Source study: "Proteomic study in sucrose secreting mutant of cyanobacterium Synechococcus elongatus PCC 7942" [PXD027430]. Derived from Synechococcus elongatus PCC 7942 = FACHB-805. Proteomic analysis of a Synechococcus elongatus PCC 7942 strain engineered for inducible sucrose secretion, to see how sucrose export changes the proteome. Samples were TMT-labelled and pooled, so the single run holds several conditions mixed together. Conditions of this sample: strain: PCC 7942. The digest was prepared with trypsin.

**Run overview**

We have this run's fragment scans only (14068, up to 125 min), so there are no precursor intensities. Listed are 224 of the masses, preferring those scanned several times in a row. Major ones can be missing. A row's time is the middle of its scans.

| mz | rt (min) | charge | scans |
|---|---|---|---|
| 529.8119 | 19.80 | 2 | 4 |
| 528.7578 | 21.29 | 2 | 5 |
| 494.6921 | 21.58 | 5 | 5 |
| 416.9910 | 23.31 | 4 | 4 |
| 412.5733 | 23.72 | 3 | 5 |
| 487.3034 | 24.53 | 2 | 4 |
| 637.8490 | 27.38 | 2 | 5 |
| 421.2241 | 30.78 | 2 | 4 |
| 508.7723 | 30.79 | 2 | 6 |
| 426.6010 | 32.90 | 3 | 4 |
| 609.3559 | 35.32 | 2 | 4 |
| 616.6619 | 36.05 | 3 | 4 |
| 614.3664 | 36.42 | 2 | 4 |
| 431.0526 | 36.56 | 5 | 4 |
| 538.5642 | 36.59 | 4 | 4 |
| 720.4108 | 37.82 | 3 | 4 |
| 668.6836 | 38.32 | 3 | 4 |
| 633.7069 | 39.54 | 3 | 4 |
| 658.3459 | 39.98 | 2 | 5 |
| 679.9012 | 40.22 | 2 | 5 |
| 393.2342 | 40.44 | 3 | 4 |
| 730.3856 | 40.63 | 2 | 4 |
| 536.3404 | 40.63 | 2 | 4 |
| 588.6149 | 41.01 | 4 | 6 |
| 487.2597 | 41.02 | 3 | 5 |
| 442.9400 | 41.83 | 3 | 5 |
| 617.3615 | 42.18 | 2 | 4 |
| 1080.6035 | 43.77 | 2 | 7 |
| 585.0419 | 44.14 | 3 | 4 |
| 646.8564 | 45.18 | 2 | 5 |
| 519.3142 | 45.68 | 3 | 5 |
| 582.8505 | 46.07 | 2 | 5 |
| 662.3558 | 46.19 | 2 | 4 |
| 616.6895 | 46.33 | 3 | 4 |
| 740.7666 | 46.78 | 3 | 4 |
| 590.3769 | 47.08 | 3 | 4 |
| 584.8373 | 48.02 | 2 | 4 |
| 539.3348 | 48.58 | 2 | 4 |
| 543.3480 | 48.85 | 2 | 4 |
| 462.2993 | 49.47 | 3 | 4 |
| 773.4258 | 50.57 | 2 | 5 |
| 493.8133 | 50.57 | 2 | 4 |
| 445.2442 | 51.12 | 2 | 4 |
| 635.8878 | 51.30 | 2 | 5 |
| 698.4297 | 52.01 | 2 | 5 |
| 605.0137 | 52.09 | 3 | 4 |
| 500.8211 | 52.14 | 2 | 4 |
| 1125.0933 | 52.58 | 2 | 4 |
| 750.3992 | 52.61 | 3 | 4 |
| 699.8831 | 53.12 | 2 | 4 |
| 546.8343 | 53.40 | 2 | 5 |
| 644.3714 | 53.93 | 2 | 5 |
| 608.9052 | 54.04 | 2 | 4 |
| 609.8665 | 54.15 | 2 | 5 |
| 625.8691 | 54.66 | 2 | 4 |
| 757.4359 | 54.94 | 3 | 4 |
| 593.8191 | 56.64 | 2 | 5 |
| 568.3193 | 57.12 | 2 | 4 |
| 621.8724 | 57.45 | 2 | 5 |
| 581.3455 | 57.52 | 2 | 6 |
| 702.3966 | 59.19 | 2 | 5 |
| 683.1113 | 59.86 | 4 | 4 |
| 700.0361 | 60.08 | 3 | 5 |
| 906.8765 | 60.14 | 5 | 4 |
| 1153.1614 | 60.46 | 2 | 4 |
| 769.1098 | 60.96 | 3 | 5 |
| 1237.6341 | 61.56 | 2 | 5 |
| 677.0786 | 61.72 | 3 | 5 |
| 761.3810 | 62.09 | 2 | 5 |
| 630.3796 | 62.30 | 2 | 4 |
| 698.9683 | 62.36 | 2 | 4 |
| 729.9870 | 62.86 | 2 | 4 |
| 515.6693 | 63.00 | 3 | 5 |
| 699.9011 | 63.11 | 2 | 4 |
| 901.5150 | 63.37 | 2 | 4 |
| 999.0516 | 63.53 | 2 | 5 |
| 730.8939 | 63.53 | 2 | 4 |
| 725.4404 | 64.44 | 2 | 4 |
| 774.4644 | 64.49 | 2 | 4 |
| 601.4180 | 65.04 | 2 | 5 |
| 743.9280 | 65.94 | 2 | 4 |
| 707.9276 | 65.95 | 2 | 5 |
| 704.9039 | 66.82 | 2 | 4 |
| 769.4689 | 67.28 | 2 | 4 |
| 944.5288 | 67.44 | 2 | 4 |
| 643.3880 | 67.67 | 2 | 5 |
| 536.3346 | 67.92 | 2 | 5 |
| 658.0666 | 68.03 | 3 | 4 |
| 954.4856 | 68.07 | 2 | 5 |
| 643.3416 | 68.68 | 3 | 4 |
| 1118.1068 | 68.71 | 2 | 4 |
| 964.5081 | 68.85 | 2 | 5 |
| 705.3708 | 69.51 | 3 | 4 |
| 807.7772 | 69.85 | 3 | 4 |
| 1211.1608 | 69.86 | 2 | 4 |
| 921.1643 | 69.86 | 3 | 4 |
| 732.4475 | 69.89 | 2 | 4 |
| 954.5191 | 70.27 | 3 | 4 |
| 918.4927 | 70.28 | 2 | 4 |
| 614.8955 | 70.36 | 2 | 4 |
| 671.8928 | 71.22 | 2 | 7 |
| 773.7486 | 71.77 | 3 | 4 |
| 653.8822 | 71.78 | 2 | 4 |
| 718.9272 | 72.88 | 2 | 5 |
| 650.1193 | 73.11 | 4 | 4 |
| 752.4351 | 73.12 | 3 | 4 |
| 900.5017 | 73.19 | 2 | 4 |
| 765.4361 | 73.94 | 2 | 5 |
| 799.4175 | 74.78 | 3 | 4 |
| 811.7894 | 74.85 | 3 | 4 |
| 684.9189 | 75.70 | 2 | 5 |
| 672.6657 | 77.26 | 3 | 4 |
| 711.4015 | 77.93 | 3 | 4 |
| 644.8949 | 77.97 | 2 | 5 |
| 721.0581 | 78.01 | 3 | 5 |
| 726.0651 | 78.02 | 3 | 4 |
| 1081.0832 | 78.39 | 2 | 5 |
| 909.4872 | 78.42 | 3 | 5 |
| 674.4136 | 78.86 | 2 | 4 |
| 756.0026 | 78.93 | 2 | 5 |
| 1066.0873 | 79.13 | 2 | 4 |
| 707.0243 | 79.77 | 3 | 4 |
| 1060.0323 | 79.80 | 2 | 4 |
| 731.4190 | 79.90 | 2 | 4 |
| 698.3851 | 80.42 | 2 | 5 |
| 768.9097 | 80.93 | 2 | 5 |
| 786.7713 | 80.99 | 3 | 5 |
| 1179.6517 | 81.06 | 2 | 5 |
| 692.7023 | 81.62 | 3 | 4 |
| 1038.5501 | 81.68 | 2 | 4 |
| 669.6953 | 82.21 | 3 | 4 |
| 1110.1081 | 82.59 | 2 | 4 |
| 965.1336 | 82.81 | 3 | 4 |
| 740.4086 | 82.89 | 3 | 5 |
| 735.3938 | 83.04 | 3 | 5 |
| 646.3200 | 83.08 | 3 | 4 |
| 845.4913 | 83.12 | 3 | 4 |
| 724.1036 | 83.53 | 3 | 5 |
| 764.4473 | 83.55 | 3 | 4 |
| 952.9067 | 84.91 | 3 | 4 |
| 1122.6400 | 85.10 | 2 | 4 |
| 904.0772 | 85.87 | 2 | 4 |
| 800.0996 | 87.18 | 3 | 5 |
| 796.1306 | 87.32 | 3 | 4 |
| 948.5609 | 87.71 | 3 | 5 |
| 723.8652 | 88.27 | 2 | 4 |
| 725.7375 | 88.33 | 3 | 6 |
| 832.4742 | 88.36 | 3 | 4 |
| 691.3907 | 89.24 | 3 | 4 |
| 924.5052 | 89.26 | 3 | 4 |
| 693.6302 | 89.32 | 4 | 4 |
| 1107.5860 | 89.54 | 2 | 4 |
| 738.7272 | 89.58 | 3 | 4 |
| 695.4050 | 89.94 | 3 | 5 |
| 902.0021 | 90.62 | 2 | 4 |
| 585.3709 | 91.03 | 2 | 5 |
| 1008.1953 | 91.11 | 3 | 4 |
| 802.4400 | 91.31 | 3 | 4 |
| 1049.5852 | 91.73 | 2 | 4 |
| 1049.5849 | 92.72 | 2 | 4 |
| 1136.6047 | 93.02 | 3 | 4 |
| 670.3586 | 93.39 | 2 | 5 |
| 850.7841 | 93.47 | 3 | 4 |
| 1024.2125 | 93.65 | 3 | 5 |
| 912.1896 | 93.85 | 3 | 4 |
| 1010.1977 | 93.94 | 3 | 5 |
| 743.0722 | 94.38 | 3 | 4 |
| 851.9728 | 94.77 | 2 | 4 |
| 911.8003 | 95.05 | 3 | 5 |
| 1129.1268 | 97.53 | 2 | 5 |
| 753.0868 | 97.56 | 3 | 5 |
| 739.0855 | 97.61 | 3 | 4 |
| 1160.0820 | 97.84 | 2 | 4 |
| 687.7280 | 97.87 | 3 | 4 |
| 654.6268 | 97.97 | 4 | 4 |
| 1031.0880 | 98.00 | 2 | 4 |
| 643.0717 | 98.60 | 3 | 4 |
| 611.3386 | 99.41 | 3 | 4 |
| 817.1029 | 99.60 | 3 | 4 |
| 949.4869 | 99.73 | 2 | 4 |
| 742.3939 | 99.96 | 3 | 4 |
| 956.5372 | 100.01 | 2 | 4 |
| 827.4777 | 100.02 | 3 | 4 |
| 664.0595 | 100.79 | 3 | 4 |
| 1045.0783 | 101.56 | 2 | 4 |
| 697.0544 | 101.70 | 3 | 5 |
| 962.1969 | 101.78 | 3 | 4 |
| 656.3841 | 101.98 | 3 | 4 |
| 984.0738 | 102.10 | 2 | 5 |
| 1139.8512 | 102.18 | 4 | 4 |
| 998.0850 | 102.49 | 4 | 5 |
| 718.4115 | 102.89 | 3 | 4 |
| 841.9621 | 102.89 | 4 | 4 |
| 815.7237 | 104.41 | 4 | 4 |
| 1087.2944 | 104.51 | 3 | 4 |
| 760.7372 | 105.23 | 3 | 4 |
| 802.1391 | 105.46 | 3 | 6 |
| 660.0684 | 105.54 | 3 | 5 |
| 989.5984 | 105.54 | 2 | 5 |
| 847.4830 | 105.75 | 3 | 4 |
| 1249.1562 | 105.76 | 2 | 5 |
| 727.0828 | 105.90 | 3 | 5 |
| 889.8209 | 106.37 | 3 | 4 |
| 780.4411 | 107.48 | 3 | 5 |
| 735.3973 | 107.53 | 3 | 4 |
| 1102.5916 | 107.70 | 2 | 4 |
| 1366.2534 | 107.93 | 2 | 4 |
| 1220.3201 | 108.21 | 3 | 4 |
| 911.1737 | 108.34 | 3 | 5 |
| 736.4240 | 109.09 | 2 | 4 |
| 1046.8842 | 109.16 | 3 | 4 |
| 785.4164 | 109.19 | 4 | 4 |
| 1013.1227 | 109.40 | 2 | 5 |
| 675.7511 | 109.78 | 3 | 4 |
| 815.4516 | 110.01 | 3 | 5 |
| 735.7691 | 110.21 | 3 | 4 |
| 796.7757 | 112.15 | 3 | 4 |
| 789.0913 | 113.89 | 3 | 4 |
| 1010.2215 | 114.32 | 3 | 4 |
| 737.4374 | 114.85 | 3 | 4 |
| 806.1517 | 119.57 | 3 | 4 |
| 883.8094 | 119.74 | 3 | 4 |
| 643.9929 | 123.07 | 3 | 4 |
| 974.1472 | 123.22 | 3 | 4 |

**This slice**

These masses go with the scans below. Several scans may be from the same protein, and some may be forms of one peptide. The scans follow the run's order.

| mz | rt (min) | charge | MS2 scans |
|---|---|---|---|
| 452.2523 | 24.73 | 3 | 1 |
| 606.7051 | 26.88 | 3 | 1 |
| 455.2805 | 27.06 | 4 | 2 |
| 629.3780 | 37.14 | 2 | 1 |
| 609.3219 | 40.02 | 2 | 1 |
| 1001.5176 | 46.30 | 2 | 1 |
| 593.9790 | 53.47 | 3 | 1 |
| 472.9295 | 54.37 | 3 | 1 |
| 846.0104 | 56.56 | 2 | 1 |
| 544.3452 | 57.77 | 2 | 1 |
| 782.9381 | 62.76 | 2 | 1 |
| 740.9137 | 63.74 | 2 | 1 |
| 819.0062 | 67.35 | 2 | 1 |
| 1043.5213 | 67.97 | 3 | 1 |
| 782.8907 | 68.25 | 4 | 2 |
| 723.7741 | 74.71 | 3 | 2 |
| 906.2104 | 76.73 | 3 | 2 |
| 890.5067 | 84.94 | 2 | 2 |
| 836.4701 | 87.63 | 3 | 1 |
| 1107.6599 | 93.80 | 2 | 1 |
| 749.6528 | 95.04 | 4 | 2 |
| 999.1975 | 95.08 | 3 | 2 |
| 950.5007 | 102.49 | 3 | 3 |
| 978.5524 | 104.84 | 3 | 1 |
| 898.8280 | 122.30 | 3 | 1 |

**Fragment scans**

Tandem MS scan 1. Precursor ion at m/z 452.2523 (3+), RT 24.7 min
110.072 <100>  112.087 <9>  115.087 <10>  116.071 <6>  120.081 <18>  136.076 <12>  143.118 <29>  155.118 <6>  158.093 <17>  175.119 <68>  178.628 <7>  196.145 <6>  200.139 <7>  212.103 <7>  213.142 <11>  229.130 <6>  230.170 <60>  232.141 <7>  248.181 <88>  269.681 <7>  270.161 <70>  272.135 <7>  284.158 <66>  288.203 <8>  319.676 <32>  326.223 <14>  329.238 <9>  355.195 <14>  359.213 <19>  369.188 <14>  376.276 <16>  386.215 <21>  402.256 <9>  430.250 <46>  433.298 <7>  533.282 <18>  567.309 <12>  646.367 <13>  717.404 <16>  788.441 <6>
Fragment matches:
175.119	y1 +R
386.215	y3 +PN
533.282	y4 +F
646.367	y5 +I
717.404	y6 +A
788.441	y7 +A
359.213	b1 +[+229.1629]-E
430.250	b2 +A
567.309	b3 +H
284.158	b3^2
319.676	b4^2 +A
355.195	b5^2 +A
158.093	y1-NH3
272.135	y2-NH3
369.188	y3-NH3
402.256	a2
212.103	internal-PN
110.072	imm(H)
112.087	imm(R-NH3)
120.081	imm(F)
230.170	cleaved tag
Top hit: [+229.1629]-EAHAAIFPNR
Assignment confidence: 0.99
Protein: Glycosyltransferase (Synpcc7942_0050, Q31S87)

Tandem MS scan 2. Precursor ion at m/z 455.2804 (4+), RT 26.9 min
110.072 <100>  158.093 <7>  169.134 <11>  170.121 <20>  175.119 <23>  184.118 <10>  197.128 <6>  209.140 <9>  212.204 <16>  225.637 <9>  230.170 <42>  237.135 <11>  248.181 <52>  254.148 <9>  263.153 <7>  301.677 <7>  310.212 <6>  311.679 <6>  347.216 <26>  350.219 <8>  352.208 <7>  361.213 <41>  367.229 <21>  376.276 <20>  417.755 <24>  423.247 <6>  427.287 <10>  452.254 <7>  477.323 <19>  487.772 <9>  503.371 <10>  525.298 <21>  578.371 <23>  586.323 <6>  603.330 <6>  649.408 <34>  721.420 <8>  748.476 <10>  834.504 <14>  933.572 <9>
Fragment matches:
376.276	y1 +K[+229.1629]
477.323	y2 +T
578.371	y3 +T
649.408	y4 +A
748.476	y5 +V
367.229	b1 +[+229.1629]-H
184.118	b1^2
525.298	b3 +TG
263.153	b3^2
311.679	b4^2 +P
721.420	b5 +V
361.213	b5^2
834.504	b6 +L
417.755	b6^2
933.572	b7 +V
225.637	b2-H2O^2
254.148	b3-H2O^2
352.208	b5-H2O^2
169.134	internal-PV-CO
197.128	internal-PV
209.140	internal-VH-CO
237.135	internal-VH
310.212	internal-PVL
350.219	internal-LVH
110.072	imm(H)
230.170	cleaved tag
Top hit: [+229.1629]-HTGPVLVHVATTK[+229.1629]
Assignment confidence: 0.99
Protein: 1-deoxy-D-xylulose-5-phosphate synthase (dxs, Q8GAA0)

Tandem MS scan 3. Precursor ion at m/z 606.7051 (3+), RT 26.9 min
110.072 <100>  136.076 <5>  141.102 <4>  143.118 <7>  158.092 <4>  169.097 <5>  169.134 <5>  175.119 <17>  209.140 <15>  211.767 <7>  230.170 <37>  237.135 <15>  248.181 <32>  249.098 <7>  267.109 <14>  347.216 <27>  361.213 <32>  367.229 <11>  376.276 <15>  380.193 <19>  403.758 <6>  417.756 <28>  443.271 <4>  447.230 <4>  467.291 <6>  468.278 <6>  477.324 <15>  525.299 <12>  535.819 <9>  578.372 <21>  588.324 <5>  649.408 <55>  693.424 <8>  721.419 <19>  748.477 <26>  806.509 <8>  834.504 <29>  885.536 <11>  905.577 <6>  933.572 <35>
The same neutral mass as scan 2, at another charge and at about the same time. Shared peaks include scan 2's b6, b6^2, b7, y1, y2, y3, y4 and y5.
Fragment matches:
376.276	y1 +K[+229.1629]
477.324	y2 +T
578.372	y3 +T
649.408	y4 +A
748.477	y5 +V
885.536	y6 +H
443.271	y6^2
367.229	b1 +[+229.1629]-H
468.278	b2 +T
525.299	b3 +G
721.419	b5 +PV
361.213	b5^2
834.504	b6 +L
417.756	b6^2
933.572	b7 +V
467.291	b7^2
535.819	b8^2 +H
693.424	a5
806.509	a6
905.577	a7
209.140	internal-VH-CO
237.135	internal-VH
110.072	imm(H)
230.170	cleaved tag
Top hit: [+229.1629]-HTGPVLVHVATTK[+229.1629]
Assignment confidence: 0.99
Protein: 1-deoxy-D-xylulose-5-phosphate synthase (dxs, Q8GAA0)

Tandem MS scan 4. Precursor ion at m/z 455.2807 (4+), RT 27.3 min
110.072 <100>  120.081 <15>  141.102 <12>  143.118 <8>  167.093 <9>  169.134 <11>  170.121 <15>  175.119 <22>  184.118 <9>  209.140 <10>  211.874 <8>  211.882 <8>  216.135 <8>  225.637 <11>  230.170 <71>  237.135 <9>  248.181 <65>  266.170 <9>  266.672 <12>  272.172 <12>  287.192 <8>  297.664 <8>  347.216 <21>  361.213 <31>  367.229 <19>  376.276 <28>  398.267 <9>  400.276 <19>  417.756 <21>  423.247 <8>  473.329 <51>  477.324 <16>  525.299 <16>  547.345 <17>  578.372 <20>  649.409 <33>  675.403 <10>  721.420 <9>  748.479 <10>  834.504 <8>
The same neutral mass as scan 3, at another charge and at about the same time. The peaks in common include that scan's b5^2, b6, b6^2, y1, y2, y3, y4 and y5.
Fragment matches:
376.276	y1 +K[+229.1629]
477.324	y2 +T
578.372	y3 +T
649.409	y4 +A
748.479	y5 +V
367.229	b1 +[+229.1629]-H
184.118	b1^2
525.299	b3 +TG
721.420	b5 +PV
361.213	b5^2
834.504	b6 +L
417.756	b6^2
225.637	b2-H2O^2
209.140	internal-VH-CO
237.135	internal-VH
110.072	imm(H)
230.170	cleaved tag
Top hit: [+229.1629]-HTGPVLVHVATTK[+229.1629]
Assignment confidence: 0.99
Protein: 1-deoxy-D-xylulose-5-phosphate synthase (dxs, Q8GAA0)

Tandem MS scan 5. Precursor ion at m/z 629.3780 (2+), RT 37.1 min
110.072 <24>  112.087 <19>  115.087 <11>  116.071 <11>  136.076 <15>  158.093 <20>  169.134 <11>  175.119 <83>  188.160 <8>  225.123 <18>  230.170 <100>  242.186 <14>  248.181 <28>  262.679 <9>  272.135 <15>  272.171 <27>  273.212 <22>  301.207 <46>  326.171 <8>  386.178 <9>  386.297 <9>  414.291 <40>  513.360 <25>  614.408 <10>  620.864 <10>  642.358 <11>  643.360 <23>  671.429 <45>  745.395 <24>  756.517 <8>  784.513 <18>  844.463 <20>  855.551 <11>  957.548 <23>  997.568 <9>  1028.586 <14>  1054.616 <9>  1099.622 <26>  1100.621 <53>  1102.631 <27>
Fragment matches:
175.119	y1 +R
745.395	y7
844.463	y8 +V
957.548	y9 +L
301.207	b1 +[+229.1629]-A
414.291	b2 +L
513.360	b3 +V
614.408	b4 +T
671.429	b5 +G
784.513	b6 +I
855.551	b7 +A
158.093	y1-NH3
272.135	y2-NH3
386.178	y3-NH3
273.212	a1
386.297	a2
756.517	a6
620.864	parent-NH3^2
112.087	imm(R-NH3)
230.170	cleaved tag
Top hit: [+229.1629]-ALVTGIANNR
Assignment confidence: 0.99
Protein: Enoyl-[acyl-carrier-protein] reductase [NADH] (Synpcc7942_0126, Q31S11)

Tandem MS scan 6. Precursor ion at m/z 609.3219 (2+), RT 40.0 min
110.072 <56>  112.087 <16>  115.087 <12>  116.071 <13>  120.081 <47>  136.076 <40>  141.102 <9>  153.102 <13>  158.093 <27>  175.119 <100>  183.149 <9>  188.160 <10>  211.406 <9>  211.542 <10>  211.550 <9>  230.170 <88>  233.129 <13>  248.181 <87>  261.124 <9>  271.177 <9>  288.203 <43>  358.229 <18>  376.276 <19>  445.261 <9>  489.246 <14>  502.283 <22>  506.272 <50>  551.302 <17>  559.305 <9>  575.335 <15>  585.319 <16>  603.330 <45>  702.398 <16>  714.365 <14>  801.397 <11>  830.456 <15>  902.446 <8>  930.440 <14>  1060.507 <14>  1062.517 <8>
Fragment matches:
175.119	y1 +R
288.203	y2 +I
551.302	b3 +[+229.1629]-SSF
714.365	b4 +Y
801.397	b5 +S
930.440	b6 +E
158.093	y1-NH3
271.177	y2-NH3
902.446	a6
112.087	imm(R-NH3)
120.081	imm(F)
136.076	imm(Y)
230.170	cleaved tag
Top hit: [+229.1629]-SSFYSEIR
Assignment confidence: 0.99
Protein: Chromophore lyase CpcS/CpeS (cpcS, Q31RX6)

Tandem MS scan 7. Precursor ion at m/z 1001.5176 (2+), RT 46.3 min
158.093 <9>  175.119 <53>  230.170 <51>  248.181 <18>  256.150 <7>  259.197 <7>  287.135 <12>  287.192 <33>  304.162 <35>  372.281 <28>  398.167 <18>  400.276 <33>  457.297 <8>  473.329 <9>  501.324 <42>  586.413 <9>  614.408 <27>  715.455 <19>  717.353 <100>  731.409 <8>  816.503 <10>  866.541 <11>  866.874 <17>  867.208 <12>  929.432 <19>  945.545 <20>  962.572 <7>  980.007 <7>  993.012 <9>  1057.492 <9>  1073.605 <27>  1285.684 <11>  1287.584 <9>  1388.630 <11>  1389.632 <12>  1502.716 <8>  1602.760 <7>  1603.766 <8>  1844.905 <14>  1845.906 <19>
Fragment matches:
175.119	y1 +R
304.162	y2 +E
717.353	y6
929.432	y8 +PD
1057.492	y9 +Q
1287.584	y11 +TE
1388.630	y12 +T
1602.760	y14 +TL
287.192	b1 +[+229.1629]-G
400.276	b2 +L
501.324	b3 +T
614.408	b4 +L
715.455	b5 +T
816.503	b6 +T
945.545	b7 +E
1073.605	b8 +Q
1285.684	b10 +PD
158.093	y1-NH3
287.135	y2-NH3
259.197	a1
372.281	a2
473.329	a3
586.413	a4
993.012	parent-NH3^2
398.167	internal-QPDG
230.170	cleaved tag
1389.632	y12 isotope
1603.766	y14 isotope
Top hit: [+229.1629]-GLTLTTEQPDGQVEER
Assignment confidence: 0.99
Protein: Chromophore lyase CpcS/CpeS (cpcS, Q31RX6)

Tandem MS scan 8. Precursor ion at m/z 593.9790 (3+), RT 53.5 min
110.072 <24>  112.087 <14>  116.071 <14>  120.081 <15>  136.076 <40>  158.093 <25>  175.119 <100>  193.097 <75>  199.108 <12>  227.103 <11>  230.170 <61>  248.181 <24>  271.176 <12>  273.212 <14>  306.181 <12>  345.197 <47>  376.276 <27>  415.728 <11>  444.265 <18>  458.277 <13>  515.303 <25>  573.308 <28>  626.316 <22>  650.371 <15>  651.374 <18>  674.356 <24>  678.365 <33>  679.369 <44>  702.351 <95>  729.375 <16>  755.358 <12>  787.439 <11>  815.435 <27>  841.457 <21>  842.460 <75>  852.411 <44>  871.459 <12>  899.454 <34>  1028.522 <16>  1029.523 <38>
Fragment matches:
175.119	y1 +R
626.316	y4 +WHQ
755.358	y5 +E
852.411	y6 +P
444.265	b2 +[+229.1629]-VD
573.308	b3 +E
702.351	b4 +E
815.435	b5 +I
158.093	y1-NH3
674.356	a4
787.439	a5
110.072	imm(H)
112.087	imm(R-NH3)
230.170	cleaved tag
Top hit: [+229.1629]-VDEEILPEWHQR
Assignment confidence: 0.98
Protein: Glycosyltransferase (Synpcc7942_0050, Q31S87)

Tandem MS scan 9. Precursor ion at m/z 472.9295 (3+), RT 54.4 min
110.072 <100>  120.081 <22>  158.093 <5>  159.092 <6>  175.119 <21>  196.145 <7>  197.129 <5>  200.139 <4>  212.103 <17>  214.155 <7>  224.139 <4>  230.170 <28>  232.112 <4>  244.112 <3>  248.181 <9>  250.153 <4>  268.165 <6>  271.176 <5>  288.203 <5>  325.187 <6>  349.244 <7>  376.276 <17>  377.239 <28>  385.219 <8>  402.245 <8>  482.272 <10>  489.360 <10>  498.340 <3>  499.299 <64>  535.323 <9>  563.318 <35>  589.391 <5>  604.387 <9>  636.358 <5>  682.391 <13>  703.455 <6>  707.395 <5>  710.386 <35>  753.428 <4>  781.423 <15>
Fragment matches:
175.119	y1 +R
288.203	y2 +L
402.245	y3 +N
499.299	y4 +P
250.153	y4^2
636.358	y5 +H
707.395	y6 +A
377.239	b1 +[+229.1629]-F
563.318	b2 +W
710.386	b3 +F
781.423	b4 +A
158.093	y1-NH3
271.176	y2-NH3
385.219	y3-NH3
482.272	y4-NH3
349.244	a1
535.323	a2
682.391	a3
753.428	a4
212.103	internal-PN
325.187	internal-PNL
110.072	imm(H)
120.081	imm(F)
159.092	imm(W)
230.170	cleaved tag
Top hit: [+229.1629]-FWFAHPNLR
Assignment confidence: 0.99
Protein: Chromophore lyase CpcS/CpeS (cpcS, Q31RX6)

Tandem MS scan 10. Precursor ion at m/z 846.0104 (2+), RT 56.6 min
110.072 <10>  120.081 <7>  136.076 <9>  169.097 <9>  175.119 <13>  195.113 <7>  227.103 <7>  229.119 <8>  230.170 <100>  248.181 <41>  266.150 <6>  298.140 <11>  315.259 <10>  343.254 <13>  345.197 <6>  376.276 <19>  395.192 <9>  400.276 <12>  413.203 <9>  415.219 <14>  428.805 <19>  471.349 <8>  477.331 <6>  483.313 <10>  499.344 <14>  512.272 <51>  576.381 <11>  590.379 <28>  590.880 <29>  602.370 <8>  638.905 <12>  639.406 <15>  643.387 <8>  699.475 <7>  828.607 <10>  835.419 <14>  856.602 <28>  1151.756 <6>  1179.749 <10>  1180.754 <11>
Fragment matches:
415.219	y4
512.272	y5 +P
835.419	y8 +PPE
343.254	b1 +[+229.1629]-L
400.276	b2 +G
499.344	b3 +V
856.602	b4 +K[+229.1629]
1179.749	b7 +PPE
590.379	b7^2
638.905	b8^2 +P
229.119	y2-H2O
315.259	a1
471.349	a3
828.607	a4
1151.756	a7
266.150	internal-PPA
298.140	internal-PAE
395.192	internal-EPPA
230.170	cleaved tag
590.880	b7^2 isotope
639.406	b8^2 isotope
1180.754	b7 isotope
Top hit: [+229.1629]-LGVK[+229.1629]PPEPPAEV
Assignment confidence: 0.99
Protein: Chromophore lyase CpcS/CpeS (cpcS, Q31RX6)

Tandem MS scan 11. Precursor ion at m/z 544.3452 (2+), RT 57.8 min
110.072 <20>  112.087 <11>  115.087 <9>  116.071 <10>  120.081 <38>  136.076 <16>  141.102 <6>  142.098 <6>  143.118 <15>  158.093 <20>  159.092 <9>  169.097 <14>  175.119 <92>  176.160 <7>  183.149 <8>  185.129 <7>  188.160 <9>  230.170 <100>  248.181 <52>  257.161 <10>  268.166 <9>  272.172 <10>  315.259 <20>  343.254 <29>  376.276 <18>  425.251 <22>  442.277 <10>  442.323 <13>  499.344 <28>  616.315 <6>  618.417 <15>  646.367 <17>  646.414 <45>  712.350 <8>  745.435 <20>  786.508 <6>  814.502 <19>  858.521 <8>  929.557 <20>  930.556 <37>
Fragment matches:
175.119	y1 +R
442.277	y4 +PAV
646.367	y6 +GF
745.435	y7 +V
343.254	b1 +[+229.1629]-L
442.323	b2 +V
499.344	b3 +G
646.414	b4 +F
814.502	b6 +PA
158.093	y1-NH3
257.161	y2-NH3
425.251	y4-NH3
315.259	a1
618.417	a4
786.508	a6
141.102	internal-PA-CO
169.097	internal-PA
268.166	internal-PAV
112.087	imm(R-NH3)
120.081	imm(F)
230.170	cleaved tag
Top hit: [+229.1629]-LVGFPAVR
Assignment confidence: 0.99
Protein: Uncharacterized protein (Synpcc7942_0204, Q31RT3)

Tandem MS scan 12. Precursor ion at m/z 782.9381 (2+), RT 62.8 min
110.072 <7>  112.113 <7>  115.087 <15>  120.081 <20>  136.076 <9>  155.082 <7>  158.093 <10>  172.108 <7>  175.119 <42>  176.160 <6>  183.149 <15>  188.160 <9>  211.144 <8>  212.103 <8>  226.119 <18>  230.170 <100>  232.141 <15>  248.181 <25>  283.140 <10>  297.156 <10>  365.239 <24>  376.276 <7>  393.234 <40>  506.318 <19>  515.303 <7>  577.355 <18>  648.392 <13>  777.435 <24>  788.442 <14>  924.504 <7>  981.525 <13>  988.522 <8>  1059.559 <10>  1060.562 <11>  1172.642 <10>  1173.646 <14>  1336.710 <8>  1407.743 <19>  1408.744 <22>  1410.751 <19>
Fragment matches:
175.119	y1 +R
788.442	y7
988.522	y9 +AE
1059.559	y10 +A
1172.642	y11 +L
393.234	b1 +[+229.1629]-Y
506.318	b2 +L
577.355	b3 +A
648.392	b4 +A
777.435	b5 +E
924.504	b6 +F
981.525	b7 +G
158.093	y1-NH3
1060.562	b8-H2O
365.239	a1
155.082	internal-GP
226.119	internal-PQ
283.140	internal-GPQ
297.156	internal-PQA
120.081	imm(F)
136.076	imm(Y)
230.170	cleaved tag
1173.646	y11 isotope
Top hit: [+229.1629]-YLAAEFGPQAIR
Assignment confidence: 0.99
Protein: Enoyl-[acyl-carrier-protein] reductase [NADH] (Synpcc7942_0126, Q31S11)

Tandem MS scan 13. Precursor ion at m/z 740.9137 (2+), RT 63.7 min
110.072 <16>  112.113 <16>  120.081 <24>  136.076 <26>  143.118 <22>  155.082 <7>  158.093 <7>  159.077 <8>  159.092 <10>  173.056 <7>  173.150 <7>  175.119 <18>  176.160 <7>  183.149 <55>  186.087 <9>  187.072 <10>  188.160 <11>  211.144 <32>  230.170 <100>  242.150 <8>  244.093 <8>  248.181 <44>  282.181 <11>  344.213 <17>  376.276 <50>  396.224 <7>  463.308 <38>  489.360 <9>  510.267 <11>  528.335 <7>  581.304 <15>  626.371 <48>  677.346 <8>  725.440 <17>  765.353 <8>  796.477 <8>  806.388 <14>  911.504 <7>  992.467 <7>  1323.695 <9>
Fragment matches:
376.276	y1 +K[+229.1629]
489.360	y2 +L
344.213	b1 +[+229.1629]-N
677.346	b4 +FGE
806.388	b5 +E
992.467	b6 +W
120.081	imm(F)
159.092	imm(W)
230.170	cleaved tag
Top hit: [+229.1629]-NFGEEWLK[+229.1629]
Assignment confidence: 0.99
Protein: Aldehyde decarbonylase (Synpcc7942_1593, Q54764)

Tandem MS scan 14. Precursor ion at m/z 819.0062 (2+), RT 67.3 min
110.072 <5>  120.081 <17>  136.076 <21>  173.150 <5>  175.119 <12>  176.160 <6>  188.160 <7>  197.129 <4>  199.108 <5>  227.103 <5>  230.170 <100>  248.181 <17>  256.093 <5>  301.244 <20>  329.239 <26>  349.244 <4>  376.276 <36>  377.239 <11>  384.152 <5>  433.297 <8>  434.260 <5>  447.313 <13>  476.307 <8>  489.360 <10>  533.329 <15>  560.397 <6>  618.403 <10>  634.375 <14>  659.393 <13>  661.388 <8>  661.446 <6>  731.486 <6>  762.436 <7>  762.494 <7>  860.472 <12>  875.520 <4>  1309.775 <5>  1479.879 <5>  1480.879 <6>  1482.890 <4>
Fragment matches:
376.276	y1 +K[+229.1629]
447.313	y2 +A
560.397	y3 +L
661.446	y4 +T
762.494	y5 +T
329.239	b1 +[+229.1629]-V
476.307	b2 +F
533.329	b3 +G
661.388	b4 +Q
762.436	b5 +T
875.520	b6 +L
301.244	a1
120.081	imm(F)
230.170	cleaved tag
Top hit: [+229.1629]-VFGQTLTTLAK[+229.1629]
Assignment confidence: 0.99
Protein: 1-deoxy-D-xylulose-5-phosphate synthase (dxs, Q8GAA0)

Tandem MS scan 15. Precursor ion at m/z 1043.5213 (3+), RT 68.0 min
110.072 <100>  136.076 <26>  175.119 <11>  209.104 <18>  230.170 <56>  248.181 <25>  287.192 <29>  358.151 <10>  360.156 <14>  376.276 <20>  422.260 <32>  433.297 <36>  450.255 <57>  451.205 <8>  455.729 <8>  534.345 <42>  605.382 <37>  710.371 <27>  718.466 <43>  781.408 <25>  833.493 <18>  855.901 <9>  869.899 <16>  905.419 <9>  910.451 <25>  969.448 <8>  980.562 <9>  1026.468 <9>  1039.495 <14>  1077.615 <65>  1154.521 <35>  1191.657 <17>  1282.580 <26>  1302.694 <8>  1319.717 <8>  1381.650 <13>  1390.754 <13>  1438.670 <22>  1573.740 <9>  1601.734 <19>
Fragment matches:
376.276	y1 +K[+229.1629]
433.297	y2 +G
534.345	y3 +T
605.382	y4 +A
718.466	y5 +L
833.493	y6 +D
980.562	y7 +F
1077.615	y8 +P
1191.657	y9 +N
1319.717	y10 +Q
1390.754	y11 +A
287.192	b1 +[+229.1629]-G
450.255	b2 +Y
710.371	b4 +PY
781.408	b5 +A
910.451	b6 +E
1039.495	b7 +E
1154.521	b8 +D
1282.580	b9 +Q
1381.650	b10 +V
1438.670	b11 +G
1601.734	b12 +Y
869.899	b13^2 +H
905.419	b14^2 +A
969.448	b15^2 +Q
1026.468	b16^2 +N
1302.694	y10-NH3
422.260	a2
1573.740	a12
209.104	internal-HA
358.151	internal-GYH
360.156	internal-PFD
451.205	internal-HAQN
110.072	imm(H)
136.076	imm(Y)
230.170	cleaved tag
Top hit: [+229.1629]-GYPYAEEDQVGYHAQNPFDLATGK[+229.1629]
Assignment confidence: 0.99
Protein: 1-deoxy-D-xylulose-5-phosphate synthase (dxs, Q8GAA0)

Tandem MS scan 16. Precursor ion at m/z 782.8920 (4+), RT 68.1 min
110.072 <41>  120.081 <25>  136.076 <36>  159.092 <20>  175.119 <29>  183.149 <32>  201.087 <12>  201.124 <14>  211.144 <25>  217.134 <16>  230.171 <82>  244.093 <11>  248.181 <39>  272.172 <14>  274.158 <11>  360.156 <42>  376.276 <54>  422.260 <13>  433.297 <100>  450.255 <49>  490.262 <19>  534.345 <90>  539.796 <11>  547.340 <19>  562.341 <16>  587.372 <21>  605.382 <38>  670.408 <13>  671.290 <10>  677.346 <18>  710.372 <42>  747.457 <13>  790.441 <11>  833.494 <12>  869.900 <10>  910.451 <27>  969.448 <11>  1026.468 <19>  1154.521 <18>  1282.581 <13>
The same neutral mass as scan 15, in a different charge state and at about the same time. Recurring here: that scan's b13^2, b15^2, b16^2, y1, y2, y3, y4 and y6.
Fragment matches:
376.276	y1 +K[+229.1629]
433.297	y2 +G
534.345	y3 +T
605.382	y4 +A
833.494	y6 +DL
450.255	b2 +[+229.1629]-GY
710.372	b4 +PY
910.451	b6 +AE
1154.521	b8 +ED
1282.581	b9 +Q
869.900	b13^2
969.448	b15^2 +AQ
1026.468	b16^2 +N
587.372	y4-H2O
422.260	a2
201.087	internal-AE
244.093	internal-DQ
360.156	internal-PFD
110.072	imm(H)
120.081	imm(F)
136.076	imm(Y)
230.171	cleaved tag
Top hit: [+229.1629]-GYPYAEEDQVGYHAQNPFDLATGK[+229.1629]
Assignment confidence: 0.99
Protein: 1-deoxy-D-xylulose-5-phosphate synthase (dxs, Q8GAA0)

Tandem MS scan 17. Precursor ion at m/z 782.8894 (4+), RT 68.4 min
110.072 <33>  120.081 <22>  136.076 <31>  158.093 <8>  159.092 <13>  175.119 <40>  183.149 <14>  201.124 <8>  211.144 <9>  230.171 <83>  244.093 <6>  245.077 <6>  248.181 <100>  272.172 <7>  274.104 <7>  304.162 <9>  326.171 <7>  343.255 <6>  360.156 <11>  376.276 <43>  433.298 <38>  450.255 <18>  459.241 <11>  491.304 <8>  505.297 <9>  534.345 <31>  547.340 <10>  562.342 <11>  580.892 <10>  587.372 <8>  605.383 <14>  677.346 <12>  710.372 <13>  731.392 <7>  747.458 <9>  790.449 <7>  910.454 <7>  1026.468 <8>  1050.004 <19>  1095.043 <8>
The same precursor as scan 16 and at about the same time. Recurring here: scan 16's b2, b4, b6, b16^2, y1, y2, y3 and y4.
Fragment matches:
376.276	y1 +K[+229.1629]
433.298	y2 +G
534.345	y3 +T
605.383	y4 +A
450.255	b2 +[+229.1629]-GY
710.372	b4 +PY
910.454	b6 +AE
1026.468	b16^2
587.372	y4-H2O
360.156	internal-PFD
110.072	imm(H)
120.081	imm(F)
136.076	imm(Y)
230.171	cleaved tag
Top hit: [+229.1629]-GYPYAEEDQVGYHAQNPFDLATGK[+229.1629]
Assignment confidence: 0.90
Protein: 1-deoxy-D-xylulose-5-phosphate synthase (dxs, Q8GAA0)

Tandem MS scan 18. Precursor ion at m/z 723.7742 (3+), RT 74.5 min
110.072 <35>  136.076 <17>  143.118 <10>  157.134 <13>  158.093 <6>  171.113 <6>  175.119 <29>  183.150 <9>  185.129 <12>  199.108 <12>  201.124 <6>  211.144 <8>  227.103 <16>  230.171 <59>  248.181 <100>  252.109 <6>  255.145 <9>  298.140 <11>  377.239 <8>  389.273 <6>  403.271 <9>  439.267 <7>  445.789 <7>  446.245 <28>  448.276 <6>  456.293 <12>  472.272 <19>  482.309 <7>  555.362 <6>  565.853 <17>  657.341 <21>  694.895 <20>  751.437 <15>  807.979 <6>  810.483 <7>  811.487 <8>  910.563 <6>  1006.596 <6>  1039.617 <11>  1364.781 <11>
Fragment matches:
175.119	y1 +R
456.293	y4 +PLA
555.362	y5 +V
1039.617	y9
1364.781	y12 +PLD
377.239	b1 +[+229.1629]-F
448.276	b2 +A
403.271	b3^2 +K[+229.1629]
565.853	b6^2 +PLD
694.895	b8^2 +EE
751.437	b9^2 +L
807.979	b10^2 +I
158.093	y1-NH3
439.267	y4-NH3
230.171	cleaved tag
Top hit: [+229.1629]-FAK[+229.1629]PLDEELIVPLAR
Assignment confidence: 0.99
Protein: 1-deoxy-D-xylulose-5-phosphate synthase (dxs, Q8GAA0)

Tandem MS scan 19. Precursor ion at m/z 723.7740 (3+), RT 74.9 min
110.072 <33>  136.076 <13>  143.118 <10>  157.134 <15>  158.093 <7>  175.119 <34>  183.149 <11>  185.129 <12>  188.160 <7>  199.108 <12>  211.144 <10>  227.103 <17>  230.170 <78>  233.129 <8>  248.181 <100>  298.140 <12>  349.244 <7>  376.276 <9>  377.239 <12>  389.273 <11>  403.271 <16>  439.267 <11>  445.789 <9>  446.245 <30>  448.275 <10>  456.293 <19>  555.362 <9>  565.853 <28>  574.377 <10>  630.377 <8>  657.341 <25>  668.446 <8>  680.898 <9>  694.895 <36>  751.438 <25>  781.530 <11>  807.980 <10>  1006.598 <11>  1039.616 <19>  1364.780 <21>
Same precursor as scan 18 and at about the same time. Shared peaks include that scan's b8^2, b9^2, b10^2, y1, y4, y5, y9 and y12.
Fragment matches:
175.119	y1 +R
456.293	y4 +PLA
555.362	y5 +V
668.446	y6 +I
781.530	y7 +L
1039.616	y9 +EE
1364.780	y12 +PLD
377.239	b1 +[+229.1629]-F
448.275	b2 +A
403.271	b3^2 +K[+229.1629]
565.853	b6^2 +PLD
630.377	b7^2 +E
694.895	b8^2 +E
751.438	b9^2 +L
807.980	b10^2 +I
158.093	y1-NH3
439.267	y4-NH3
349.244	a1
230.170	cleaved tag
Top hit: [+229.1629]-FAK[+229.1629]PLDEELIVPLAR
Assignment confidence: 0.99
Protein: 1-deoxy-D-xylulose-5-phosphate synthase (dxs, Q8GAA0)

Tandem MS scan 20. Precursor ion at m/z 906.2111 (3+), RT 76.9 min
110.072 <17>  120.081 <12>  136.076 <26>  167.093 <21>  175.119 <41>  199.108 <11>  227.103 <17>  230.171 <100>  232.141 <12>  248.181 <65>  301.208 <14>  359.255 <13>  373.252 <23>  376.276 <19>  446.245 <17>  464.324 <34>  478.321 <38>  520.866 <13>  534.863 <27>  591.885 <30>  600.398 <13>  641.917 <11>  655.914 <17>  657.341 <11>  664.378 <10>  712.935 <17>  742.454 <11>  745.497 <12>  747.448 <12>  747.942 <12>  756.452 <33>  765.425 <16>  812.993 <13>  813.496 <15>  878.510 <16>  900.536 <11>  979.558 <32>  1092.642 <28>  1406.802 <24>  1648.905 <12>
Fragment matches:
175.119	y1 +R
664.378	y6
765.425	y7 +T
878.510	y8 +L
979.558	y9 +T
1092.642	y10 +L
1406.802	y14
1648.905	y16 +NQ
301.208	b1 +[+229.1629]-A
745.497	b3 +SK[+229.1629]
373.252	b3^2
478.321	b5^2 +PL
534.863	b6^2 +L
591.885	b7^2 +N
655.914	b8^2 +Q
712.935	b10^2 +GG
756.452	b11^2 +S
812.993	b12^2 +I
747.448	b11-H2O^2
747.942	b11-NH3^2
900.536	parent-NH3^3
136.076	imm(Y)
230.171	cleaved tag
813.496	b12^2 isotope
Top hit: [+229.1629]-ASK[+229.1629]PLLNQGGSILTLTYLGGVR
Assignment confidence: 0.99
Protein: Enoyl-[acyl-carrier-protein] reductase [NADH] (Synpcc7942_0126, Q31S11)

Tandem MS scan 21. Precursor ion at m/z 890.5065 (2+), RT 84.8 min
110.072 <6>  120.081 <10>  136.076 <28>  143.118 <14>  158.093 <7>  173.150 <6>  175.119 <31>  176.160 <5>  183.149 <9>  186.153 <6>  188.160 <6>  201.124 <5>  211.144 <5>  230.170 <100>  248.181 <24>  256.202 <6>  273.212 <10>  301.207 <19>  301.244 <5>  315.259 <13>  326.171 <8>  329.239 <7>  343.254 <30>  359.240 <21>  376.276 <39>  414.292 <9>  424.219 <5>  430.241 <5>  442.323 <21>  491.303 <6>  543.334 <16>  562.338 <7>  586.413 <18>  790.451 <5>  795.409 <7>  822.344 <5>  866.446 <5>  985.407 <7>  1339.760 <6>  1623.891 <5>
Fragment matches:
175.119	y1 +R
359.240	y3 +LA
301.207	b1 +[+229.1629]-A
414.292	b2 +L
543.334	b3 +E
158.093	y1-NH3
273.212	a1
136.076	imm(Y)
230.170	cleaved tag
Top hit: [+229.1629]-ALEISSYSLIDLAR
Assignment confidence: 0.90
Protein: Enoyl-[acyl-carrier-protein] reductase [NADH] (Synpcc7942_0126, Q31S11)

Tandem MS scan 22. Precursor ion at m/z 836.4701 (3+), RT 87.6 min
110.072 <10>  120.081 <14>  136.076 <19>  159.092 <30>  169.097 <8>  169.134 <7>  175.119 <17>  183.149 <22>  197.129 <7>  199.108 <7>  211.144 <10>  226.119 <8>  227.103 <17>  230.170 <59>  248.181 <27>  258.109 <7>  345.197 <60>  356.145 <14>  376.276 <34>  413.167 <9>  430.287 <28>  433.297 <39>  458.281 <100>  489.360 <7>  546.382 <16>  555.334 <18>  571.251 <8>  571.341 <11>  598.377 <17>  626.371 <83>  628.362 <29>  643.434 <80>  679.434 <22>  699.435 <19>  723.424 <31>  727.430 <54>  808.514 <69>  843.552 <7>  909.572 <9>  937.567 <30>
Fragment matches:
376.276	y1 +K[+229.1629]
433.297	y2 +G
546.382	y3 +I
643.434	y4 +P
843.552	y6 +SL
571.341	b4
628.362	b5 +G
727.430	b6 +V
937.567	b8 +PL
699.435	a6
909.572	a8
356.145	internal-PEE
413.167	internal-PEEG
159.092	imm(W)
230.170	cleaved tag
Top hit: [+229.1629]-GNGIGVPLPEEGWESLPIGK[+229.1629]
Assignment confidence: 0.90
Protein: 1-deoxy-D-xylulose-5-phosphate synthase (dxs, Q8GAA0)

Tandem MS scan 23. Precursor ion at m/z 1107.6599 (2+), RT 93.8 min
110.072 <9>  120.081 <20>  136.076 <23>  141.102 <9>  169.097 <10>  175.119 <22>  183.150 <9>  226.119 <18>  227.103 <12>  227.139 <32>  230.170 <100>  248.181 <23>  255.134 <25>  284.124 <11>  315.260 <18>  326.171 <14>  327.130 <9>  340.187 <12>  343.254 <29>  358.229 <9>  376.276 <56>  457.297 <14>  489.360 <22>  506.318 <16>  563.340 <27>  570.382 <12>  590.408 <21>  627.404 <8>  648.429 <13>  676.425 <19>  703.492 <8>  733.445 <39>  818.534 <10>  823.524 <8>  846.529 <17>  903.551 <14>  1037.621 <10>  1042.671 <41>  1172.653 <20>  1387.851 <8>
Fragment matches:
376.276	y1 +K[+229.1629]
489.360	y2 +L
590.408	y3 +T
703.492	y4 +L
1042.671	y7 +PEL
343.254	b1 +[+229.1629]-L
506.318	b2 +Y
563.340	b3 +G
676.425	b4 +L
733.445	b5 +G
846.529	b6 +I
903.551	b7 +G
1172.653	b10 +PGD
315.260	a1
648.429	a4
818.534	a6
227.103	internal-PE
327.130	internal-GPGD
340.187	internal-PEL
136.076	imm(Y)
230.170	cleaved tag
Top hit: [+229.1629]-LYGLGIGPGDPELLTLK[+229.1629]
Assignment confidence: 0.99
Protein: Cobalt-factor II C20-methyltransferase / precorrin-2 C20-methyltransferase (Synpcc7942_1853, Q31M36)

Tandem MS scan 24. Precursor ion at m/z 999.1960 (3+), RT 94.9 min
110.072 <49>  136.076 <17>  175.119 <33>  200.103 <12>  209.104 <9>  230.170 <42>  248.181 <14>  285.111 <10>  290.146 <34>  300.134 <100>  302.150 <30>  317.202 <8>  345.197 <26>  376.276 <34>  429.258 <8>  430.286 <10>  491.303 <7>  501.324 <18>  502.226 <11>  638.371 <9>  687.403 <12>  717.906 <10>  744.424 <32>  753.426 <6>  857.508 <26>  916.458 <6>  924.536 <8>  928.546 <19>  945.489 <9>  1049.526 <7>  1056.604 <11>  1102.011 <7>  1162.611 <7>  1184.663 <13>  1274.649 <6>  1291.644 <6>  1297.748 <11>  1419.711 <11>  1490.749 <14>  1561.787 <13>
Fragment matches:
175.119	y1 +R
290.146	y2 +D
502.226	y4 +PD
1049.526	y9
1162.611	y10 +L
1291.644	y11 +E
1419.711	y13 +GA
1490.749	y14 +A
1561.787	y15 +A
317.202	b1 +[+229.1629]-S
430.286	b2 +I
501.324	b3 +A
687.403	b4 +W
744.424	b5 +G
857.508	b6 +I
928.546	b7 +A
1056.604	b8 +Q
1184.663	b9 +Q
1297.748	b10 +L
717.906	b11^2 +H
753.426	b12^2 +A
200.103	internal-AQ
209.104	internal-HA
110.072	imm(H)
136.076	imm(Y)
230.170	cleaved tag
Top hit: [+229.1629]-SIAWGIAQQLHAAGAELGITYLPDDR
Assignment confidence: 0.99
Protein: Enoyl-[acyl-carrier-protein] reductase [NADH] (Synpcc7942_0126, Q31S11)

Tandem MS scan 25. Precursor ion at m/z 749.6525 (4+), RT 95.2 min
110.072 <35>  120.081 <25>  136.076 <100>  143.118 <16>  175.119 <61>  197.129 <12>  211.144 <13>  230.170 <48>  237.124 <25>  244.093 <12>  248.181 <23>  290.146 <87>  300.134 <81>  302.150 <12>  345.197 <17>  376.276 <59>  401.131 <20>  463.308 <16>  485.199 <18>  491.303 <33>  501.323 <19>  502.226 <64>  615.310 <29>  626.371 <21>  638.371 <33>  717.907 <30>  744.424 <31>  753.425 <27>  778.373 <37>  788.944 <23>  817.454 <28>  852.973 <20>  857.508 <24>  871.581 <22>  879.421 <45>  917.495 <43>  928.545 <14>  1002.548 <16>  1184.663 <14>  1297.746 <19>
Same neutral mass as scan 24, in a different charge state and at about the same time. The peaks in common include that scan's b7, b9, b10, b11^2, b12^2, y1, y2 and y4.
Fragment matches:
175.119	y1 +R
290.146	y2 +D
502.226	y4 +PD
615.310	y5 +L
778.373	y6 +Y
879.421	y7 +T
501.323	b3 +[+229.1629]-SIA
744.424	b5 +WG
857.508	b6 +I
928.545	b7 +A
1184.663	b9 +QQ
1297.746	b10 +L
717.907	b11^2 +H
753.425	b12^2 +A
788.944	b13^2 +A
817.454	b14^2 +G
852.973	b15^2 +A
917.495	b16^2 +E
1002.548	b18^2 +LG
485.199	y4-NH3
211.144	internal-LP
110.072	imm(H)
136.076	imm(Y)
230.170	cleaved tag
Top hit: [+229.1629]-SIAWGIAQQLHAAGAELGITYLPDDR
Assignment confidence: 0.99
Protein: Enoyl-[acyl-carrier-protein] reductase [NADH] (Synpcc7942_0126, Q31S11)

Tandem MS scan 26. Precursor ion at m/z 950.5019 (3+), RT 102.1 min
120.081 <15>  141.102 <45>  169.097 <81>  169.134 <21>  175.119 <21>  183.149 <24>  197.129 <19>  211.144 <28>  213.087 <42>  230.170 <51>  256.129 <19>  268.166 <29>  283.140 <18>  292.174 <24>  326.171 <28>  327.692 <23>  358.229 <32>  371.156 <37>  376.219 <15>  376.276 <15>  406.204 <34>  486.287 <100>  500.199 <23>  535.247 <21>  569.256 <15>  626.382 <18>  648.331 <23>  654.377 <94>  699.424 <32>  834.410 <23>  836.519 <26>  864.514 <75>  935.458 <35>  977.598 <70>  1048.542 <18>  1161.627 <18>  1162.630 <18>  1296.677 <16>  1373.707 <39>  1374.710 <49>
Fragment matches:
175.119	y1 +R
406.204	y4 +SSG
535.247	y5 +E
648.331	y6 +L
834.410	y7 +W
935.458	y8 +T
1048.542	y9 +L
1161.627	y10 +L
1373.707	y12 +PD
358.229	b1 +[+229.1629]-Q
486.287	b2 +Q
654.377	b4 +PA
864.514	b6 +PL
977.598	b7 +L
626.382	a4
836.519	a6
141.102	internal-PA-CO
169.097	internal-PA
183.149	internal-PL-CO
211.144	internal-PL
213.087	internal-PD
256.129	internal-PAS
326.171	internal-PDL
371.156	internal-PASD
500.199	internal-PASDE
230.170	cleaved tag
1162.630	y10 isotope
1374.710	y12 isotope
Top hit: [+229.1629]-QQPAPLLPASDEPDLLTWLESSGR
Assignment confidence: 0.99
Protein: DUF3134 domain-containing protein (Synpcc7942_0153, Q31RY4)

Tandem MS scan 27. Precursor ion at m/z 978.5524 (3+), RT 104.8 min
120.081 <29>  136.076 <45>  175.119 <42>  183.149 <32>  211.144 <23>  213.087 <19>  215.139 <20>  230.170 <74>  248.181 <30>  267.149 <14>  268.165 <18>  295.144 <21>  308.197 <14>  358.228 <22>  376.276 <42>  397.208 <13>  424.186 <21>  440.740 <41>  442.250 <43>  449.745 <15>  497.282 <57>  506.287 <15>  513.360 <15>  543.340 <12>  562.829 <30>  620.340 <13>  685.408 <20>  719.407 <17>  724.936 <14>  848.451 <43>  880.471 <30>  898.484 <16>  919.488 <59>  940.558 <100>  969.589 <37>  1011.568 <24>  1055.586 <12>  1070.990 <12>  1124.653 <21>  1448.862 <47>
Fragment matches:
175.119	y1 +R
940.558	y9
1055.586	y10 +D
358.228	b1 +[+229.1629]-Q
898.484	b7
1011.568	b8 +L
1124.653	b9 +L
880.471	b7-H2O
230.170	cleaved tag
Top hit: [+229.1629]-QPPTSASLLIAVETLQDPGNLGTIIR
Assignment confidence: 0.90
Protein: Probable tRNA/rRNA methyltransferase (Synpcc7942_1199, Q31NZ0)

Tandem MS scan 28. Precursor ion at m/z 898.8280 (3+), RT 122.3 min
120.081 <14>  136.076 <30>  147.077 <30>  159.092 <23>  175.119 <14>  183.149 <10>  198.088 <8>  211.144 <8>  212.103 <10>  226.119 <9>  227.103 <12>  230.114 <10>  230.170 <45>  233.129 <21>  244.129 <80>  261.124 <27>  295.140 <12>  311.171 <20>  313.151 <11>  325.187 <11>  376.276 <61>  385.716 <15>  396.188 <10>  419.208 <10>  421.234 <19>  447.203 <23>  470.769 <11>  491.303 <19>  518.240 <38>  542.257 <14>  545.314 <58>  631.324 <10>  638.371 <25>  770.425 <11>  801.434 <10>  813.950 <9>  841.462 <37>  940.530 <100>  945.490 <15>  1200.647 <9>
Fragment matches:
147.077	y1 +Q
244.129	y2 +P
545.314	b3 +[+229.1629]-TVD
770.425	b5 +PQ
841.462	b6 +A
940.530	b7 +V
1200.647	b9 +PY
226.119	y2-H2O
227.103	y2-NH3
183.149	internal-IP-CO
211.144	internal-IP
212.103	internal-QT-H2O
230.114	internal-QT
233.129	internal-PY-CO
261.124	internal-PY
295.140	internal-PSQ-H2O
313.151	internal-PSQ
447.203	internal-PYW
518.240	internal-PYWA
542.257	internal-PSQTQ
631.324	internal-PYWAL
136.076	imm(Y)
159.092	imm(W)
230.170	cleaved tag
Top hit: [+229.1629]-TVDPQAVPYWALILIPSQTQPQ
Assignment confidence: 0.90
Protein: Cobalt-factor II C20-methyltransferase / precorrin-2 C20-methyltransferase (Synpcc7942_1853, Q31M36)

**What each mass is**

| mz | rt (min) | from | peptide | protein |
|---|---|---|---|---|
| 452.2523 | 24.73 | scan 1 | [+229.1629]-EAHAAIFPNR | Glycosyltransferase (Q31S87) |
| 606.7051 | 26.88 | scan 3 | [+229.1629]-HTGPVLVHVATTK[+229.1629] | dxs |
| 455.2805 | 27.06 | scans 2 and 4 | [+229.1629]-HTGPVLVHVATTK[+229.1629] | dxs |
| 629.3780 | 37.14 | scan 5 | [+229.1629]-ALVTGIANNR | Enoyl-[acyl-carrier-protein] reductase [NADH] (Q31S11) |
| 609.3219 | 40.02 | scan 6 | [+229.1629]-SSFYSEIR | cpcS |
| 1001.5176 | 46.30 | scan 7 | [+229.1629]-GLTLTTEQPDGQVEER | cpcS |
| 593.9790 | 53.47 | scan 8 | [+229.1629]-VDEEILPEWHQR | Glycosyltransferase (Q31S87) |
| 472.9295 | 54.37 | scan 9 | [+229.1629]-FWFAHPNLR | cpcS |
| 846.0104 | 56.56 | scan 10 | [+229.1629]-LGVK[+229.1629]PPEPPAEV | cpcS |
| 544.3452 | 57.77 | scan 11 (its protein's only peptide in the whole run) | [+229.1629]-LVGFPAVR | Uncharacterized protein (Q31RT3) (rests on one peptide) |
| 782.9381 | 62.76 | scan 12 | [+229.1629]-YLAAEFGPQAIR | Enoyl-[acyl-carrier-protein] reductase [NADH] (Q31S11) |
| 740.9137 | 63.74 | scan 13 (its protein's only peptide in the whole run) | [+229.1629]-NFGEEWLK[+229.1629] | Synpcc7942_1593 (rests on one peptide) |
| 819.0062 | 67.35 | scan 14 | [+229.1629]-VFGQTLTTLAK[+229.1629] | dxs |
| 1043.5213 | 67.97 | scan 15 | [+229.1629]-GYPYAEEDQVGYHAQNPFDLATGK[+229.1629] | dxs |
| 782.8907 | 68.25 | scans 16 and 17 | [+229.1629]-GYPYAEEDQVGYHAQNPFDLATGK[+229.1629] | dxs |
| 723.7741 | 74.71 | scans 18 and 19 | [+229.1629]-FAK[+229.1629]PLDEELIVPLAR | dxs |
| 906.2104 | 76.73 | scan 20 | [+229.1629]-ASK[+229.1629]PLLNQGGSILTLTYLGGVR | Enoyl-[acyl-carrier-protein] reductase [NADH] (Q31S11) |
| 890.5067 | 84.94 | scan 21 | [+229.1629]-ALEISSYSLIDLAR | Enoyl-[acyl-carrier-protein] reductase [NADH] (Q31S11) |
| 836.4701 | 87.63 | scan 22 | [+229.1629]-GNGIGVPLPEEGWESLPIGK[+229.1629] | dxs |
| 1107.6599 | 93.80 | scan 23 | [+229.1629]-LYGLGIGPGDPELLTLK[+229.1629] | Cobalt-factor II C20-methyltransferase / precorrin-2 C20-methyltransferase (Q31M36) |
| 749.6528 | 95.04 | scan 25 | [+229.1629]-SIAWGIAQQLHAAGAELGITYLPDDR | Enoyl-[acyl-carrier-protein] reductase [NADH] (Q31S11) |
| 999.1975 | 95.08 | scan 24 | [+229.1629]-SIAWGIAQQLHAAGAELGITYLPDDR | Enoyl-[acyl-carrier-protein] reductase [NADH] (Q31S11) |
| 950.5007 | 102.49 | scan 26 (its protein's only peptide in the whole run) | [+229.1629]-QQPAPLLPASDEPDLLTWLESSGR | DUF3134 domain-containing protein (Q31RY4) (rests on one peptide) |
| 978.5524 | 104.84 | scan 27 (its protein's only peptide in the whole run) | [+229.1629]-QPPTSASLLIAVETLQDPGNLGTIIR | Probable tRNA/rRNA methyltransferase (Q31NZ0) (rests on one peptide) |
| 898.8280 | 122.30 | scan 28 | [+229.1629]-TVDPQAVPYWALILIPSQTQPQ | Cobalt-factor II C20-methyltransferase / precorrin-2 C20-methyltransferase (Q31M36) |

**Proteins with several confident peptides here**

- Scans 1 and 8: 2 peptides of Glycosyltransferase (Synpcc7942_0050, Q31S87). These scans cover residues 290-301 and 726-735 of its 848 residues.
- Scans 2, 3, 4, 14, 15, 16, 17, 18, 19 and 22: 5 peptides of 1-deoxy-D-xylulose-5-phosphate synthase (dxs, Q8GAA0). These scans cover residues 271-283, 286-309, 324-334, 478-497 and 540-554 of its 636 residues.
- Scans 5, 12, 20, 21, 24 and 25: 5 peptides of Enoyl-[acyl-carrier-protein] reductase [NADH] (Synpcc7942_0126, Q31S11). These scans cover residues 9-44, 118-153 and 174-185 of its 258 residues.
- Scans 6, 7, 9 and 10: 4 peptides of Chromophore lyase CpcS/CpeS (cpcS, Q31RX6). These scans cover residues 122-146 and 161-180 of its 180 residues.
- Scans 23 and 28: 2 peptides of Cobalt-factor II C20-methyltransferase / precorrin-2 C20-methyltransferase (Synpcc7942_1853, Q31M36). These scans cover residues 7-23 and 213-234 of its 234 residues.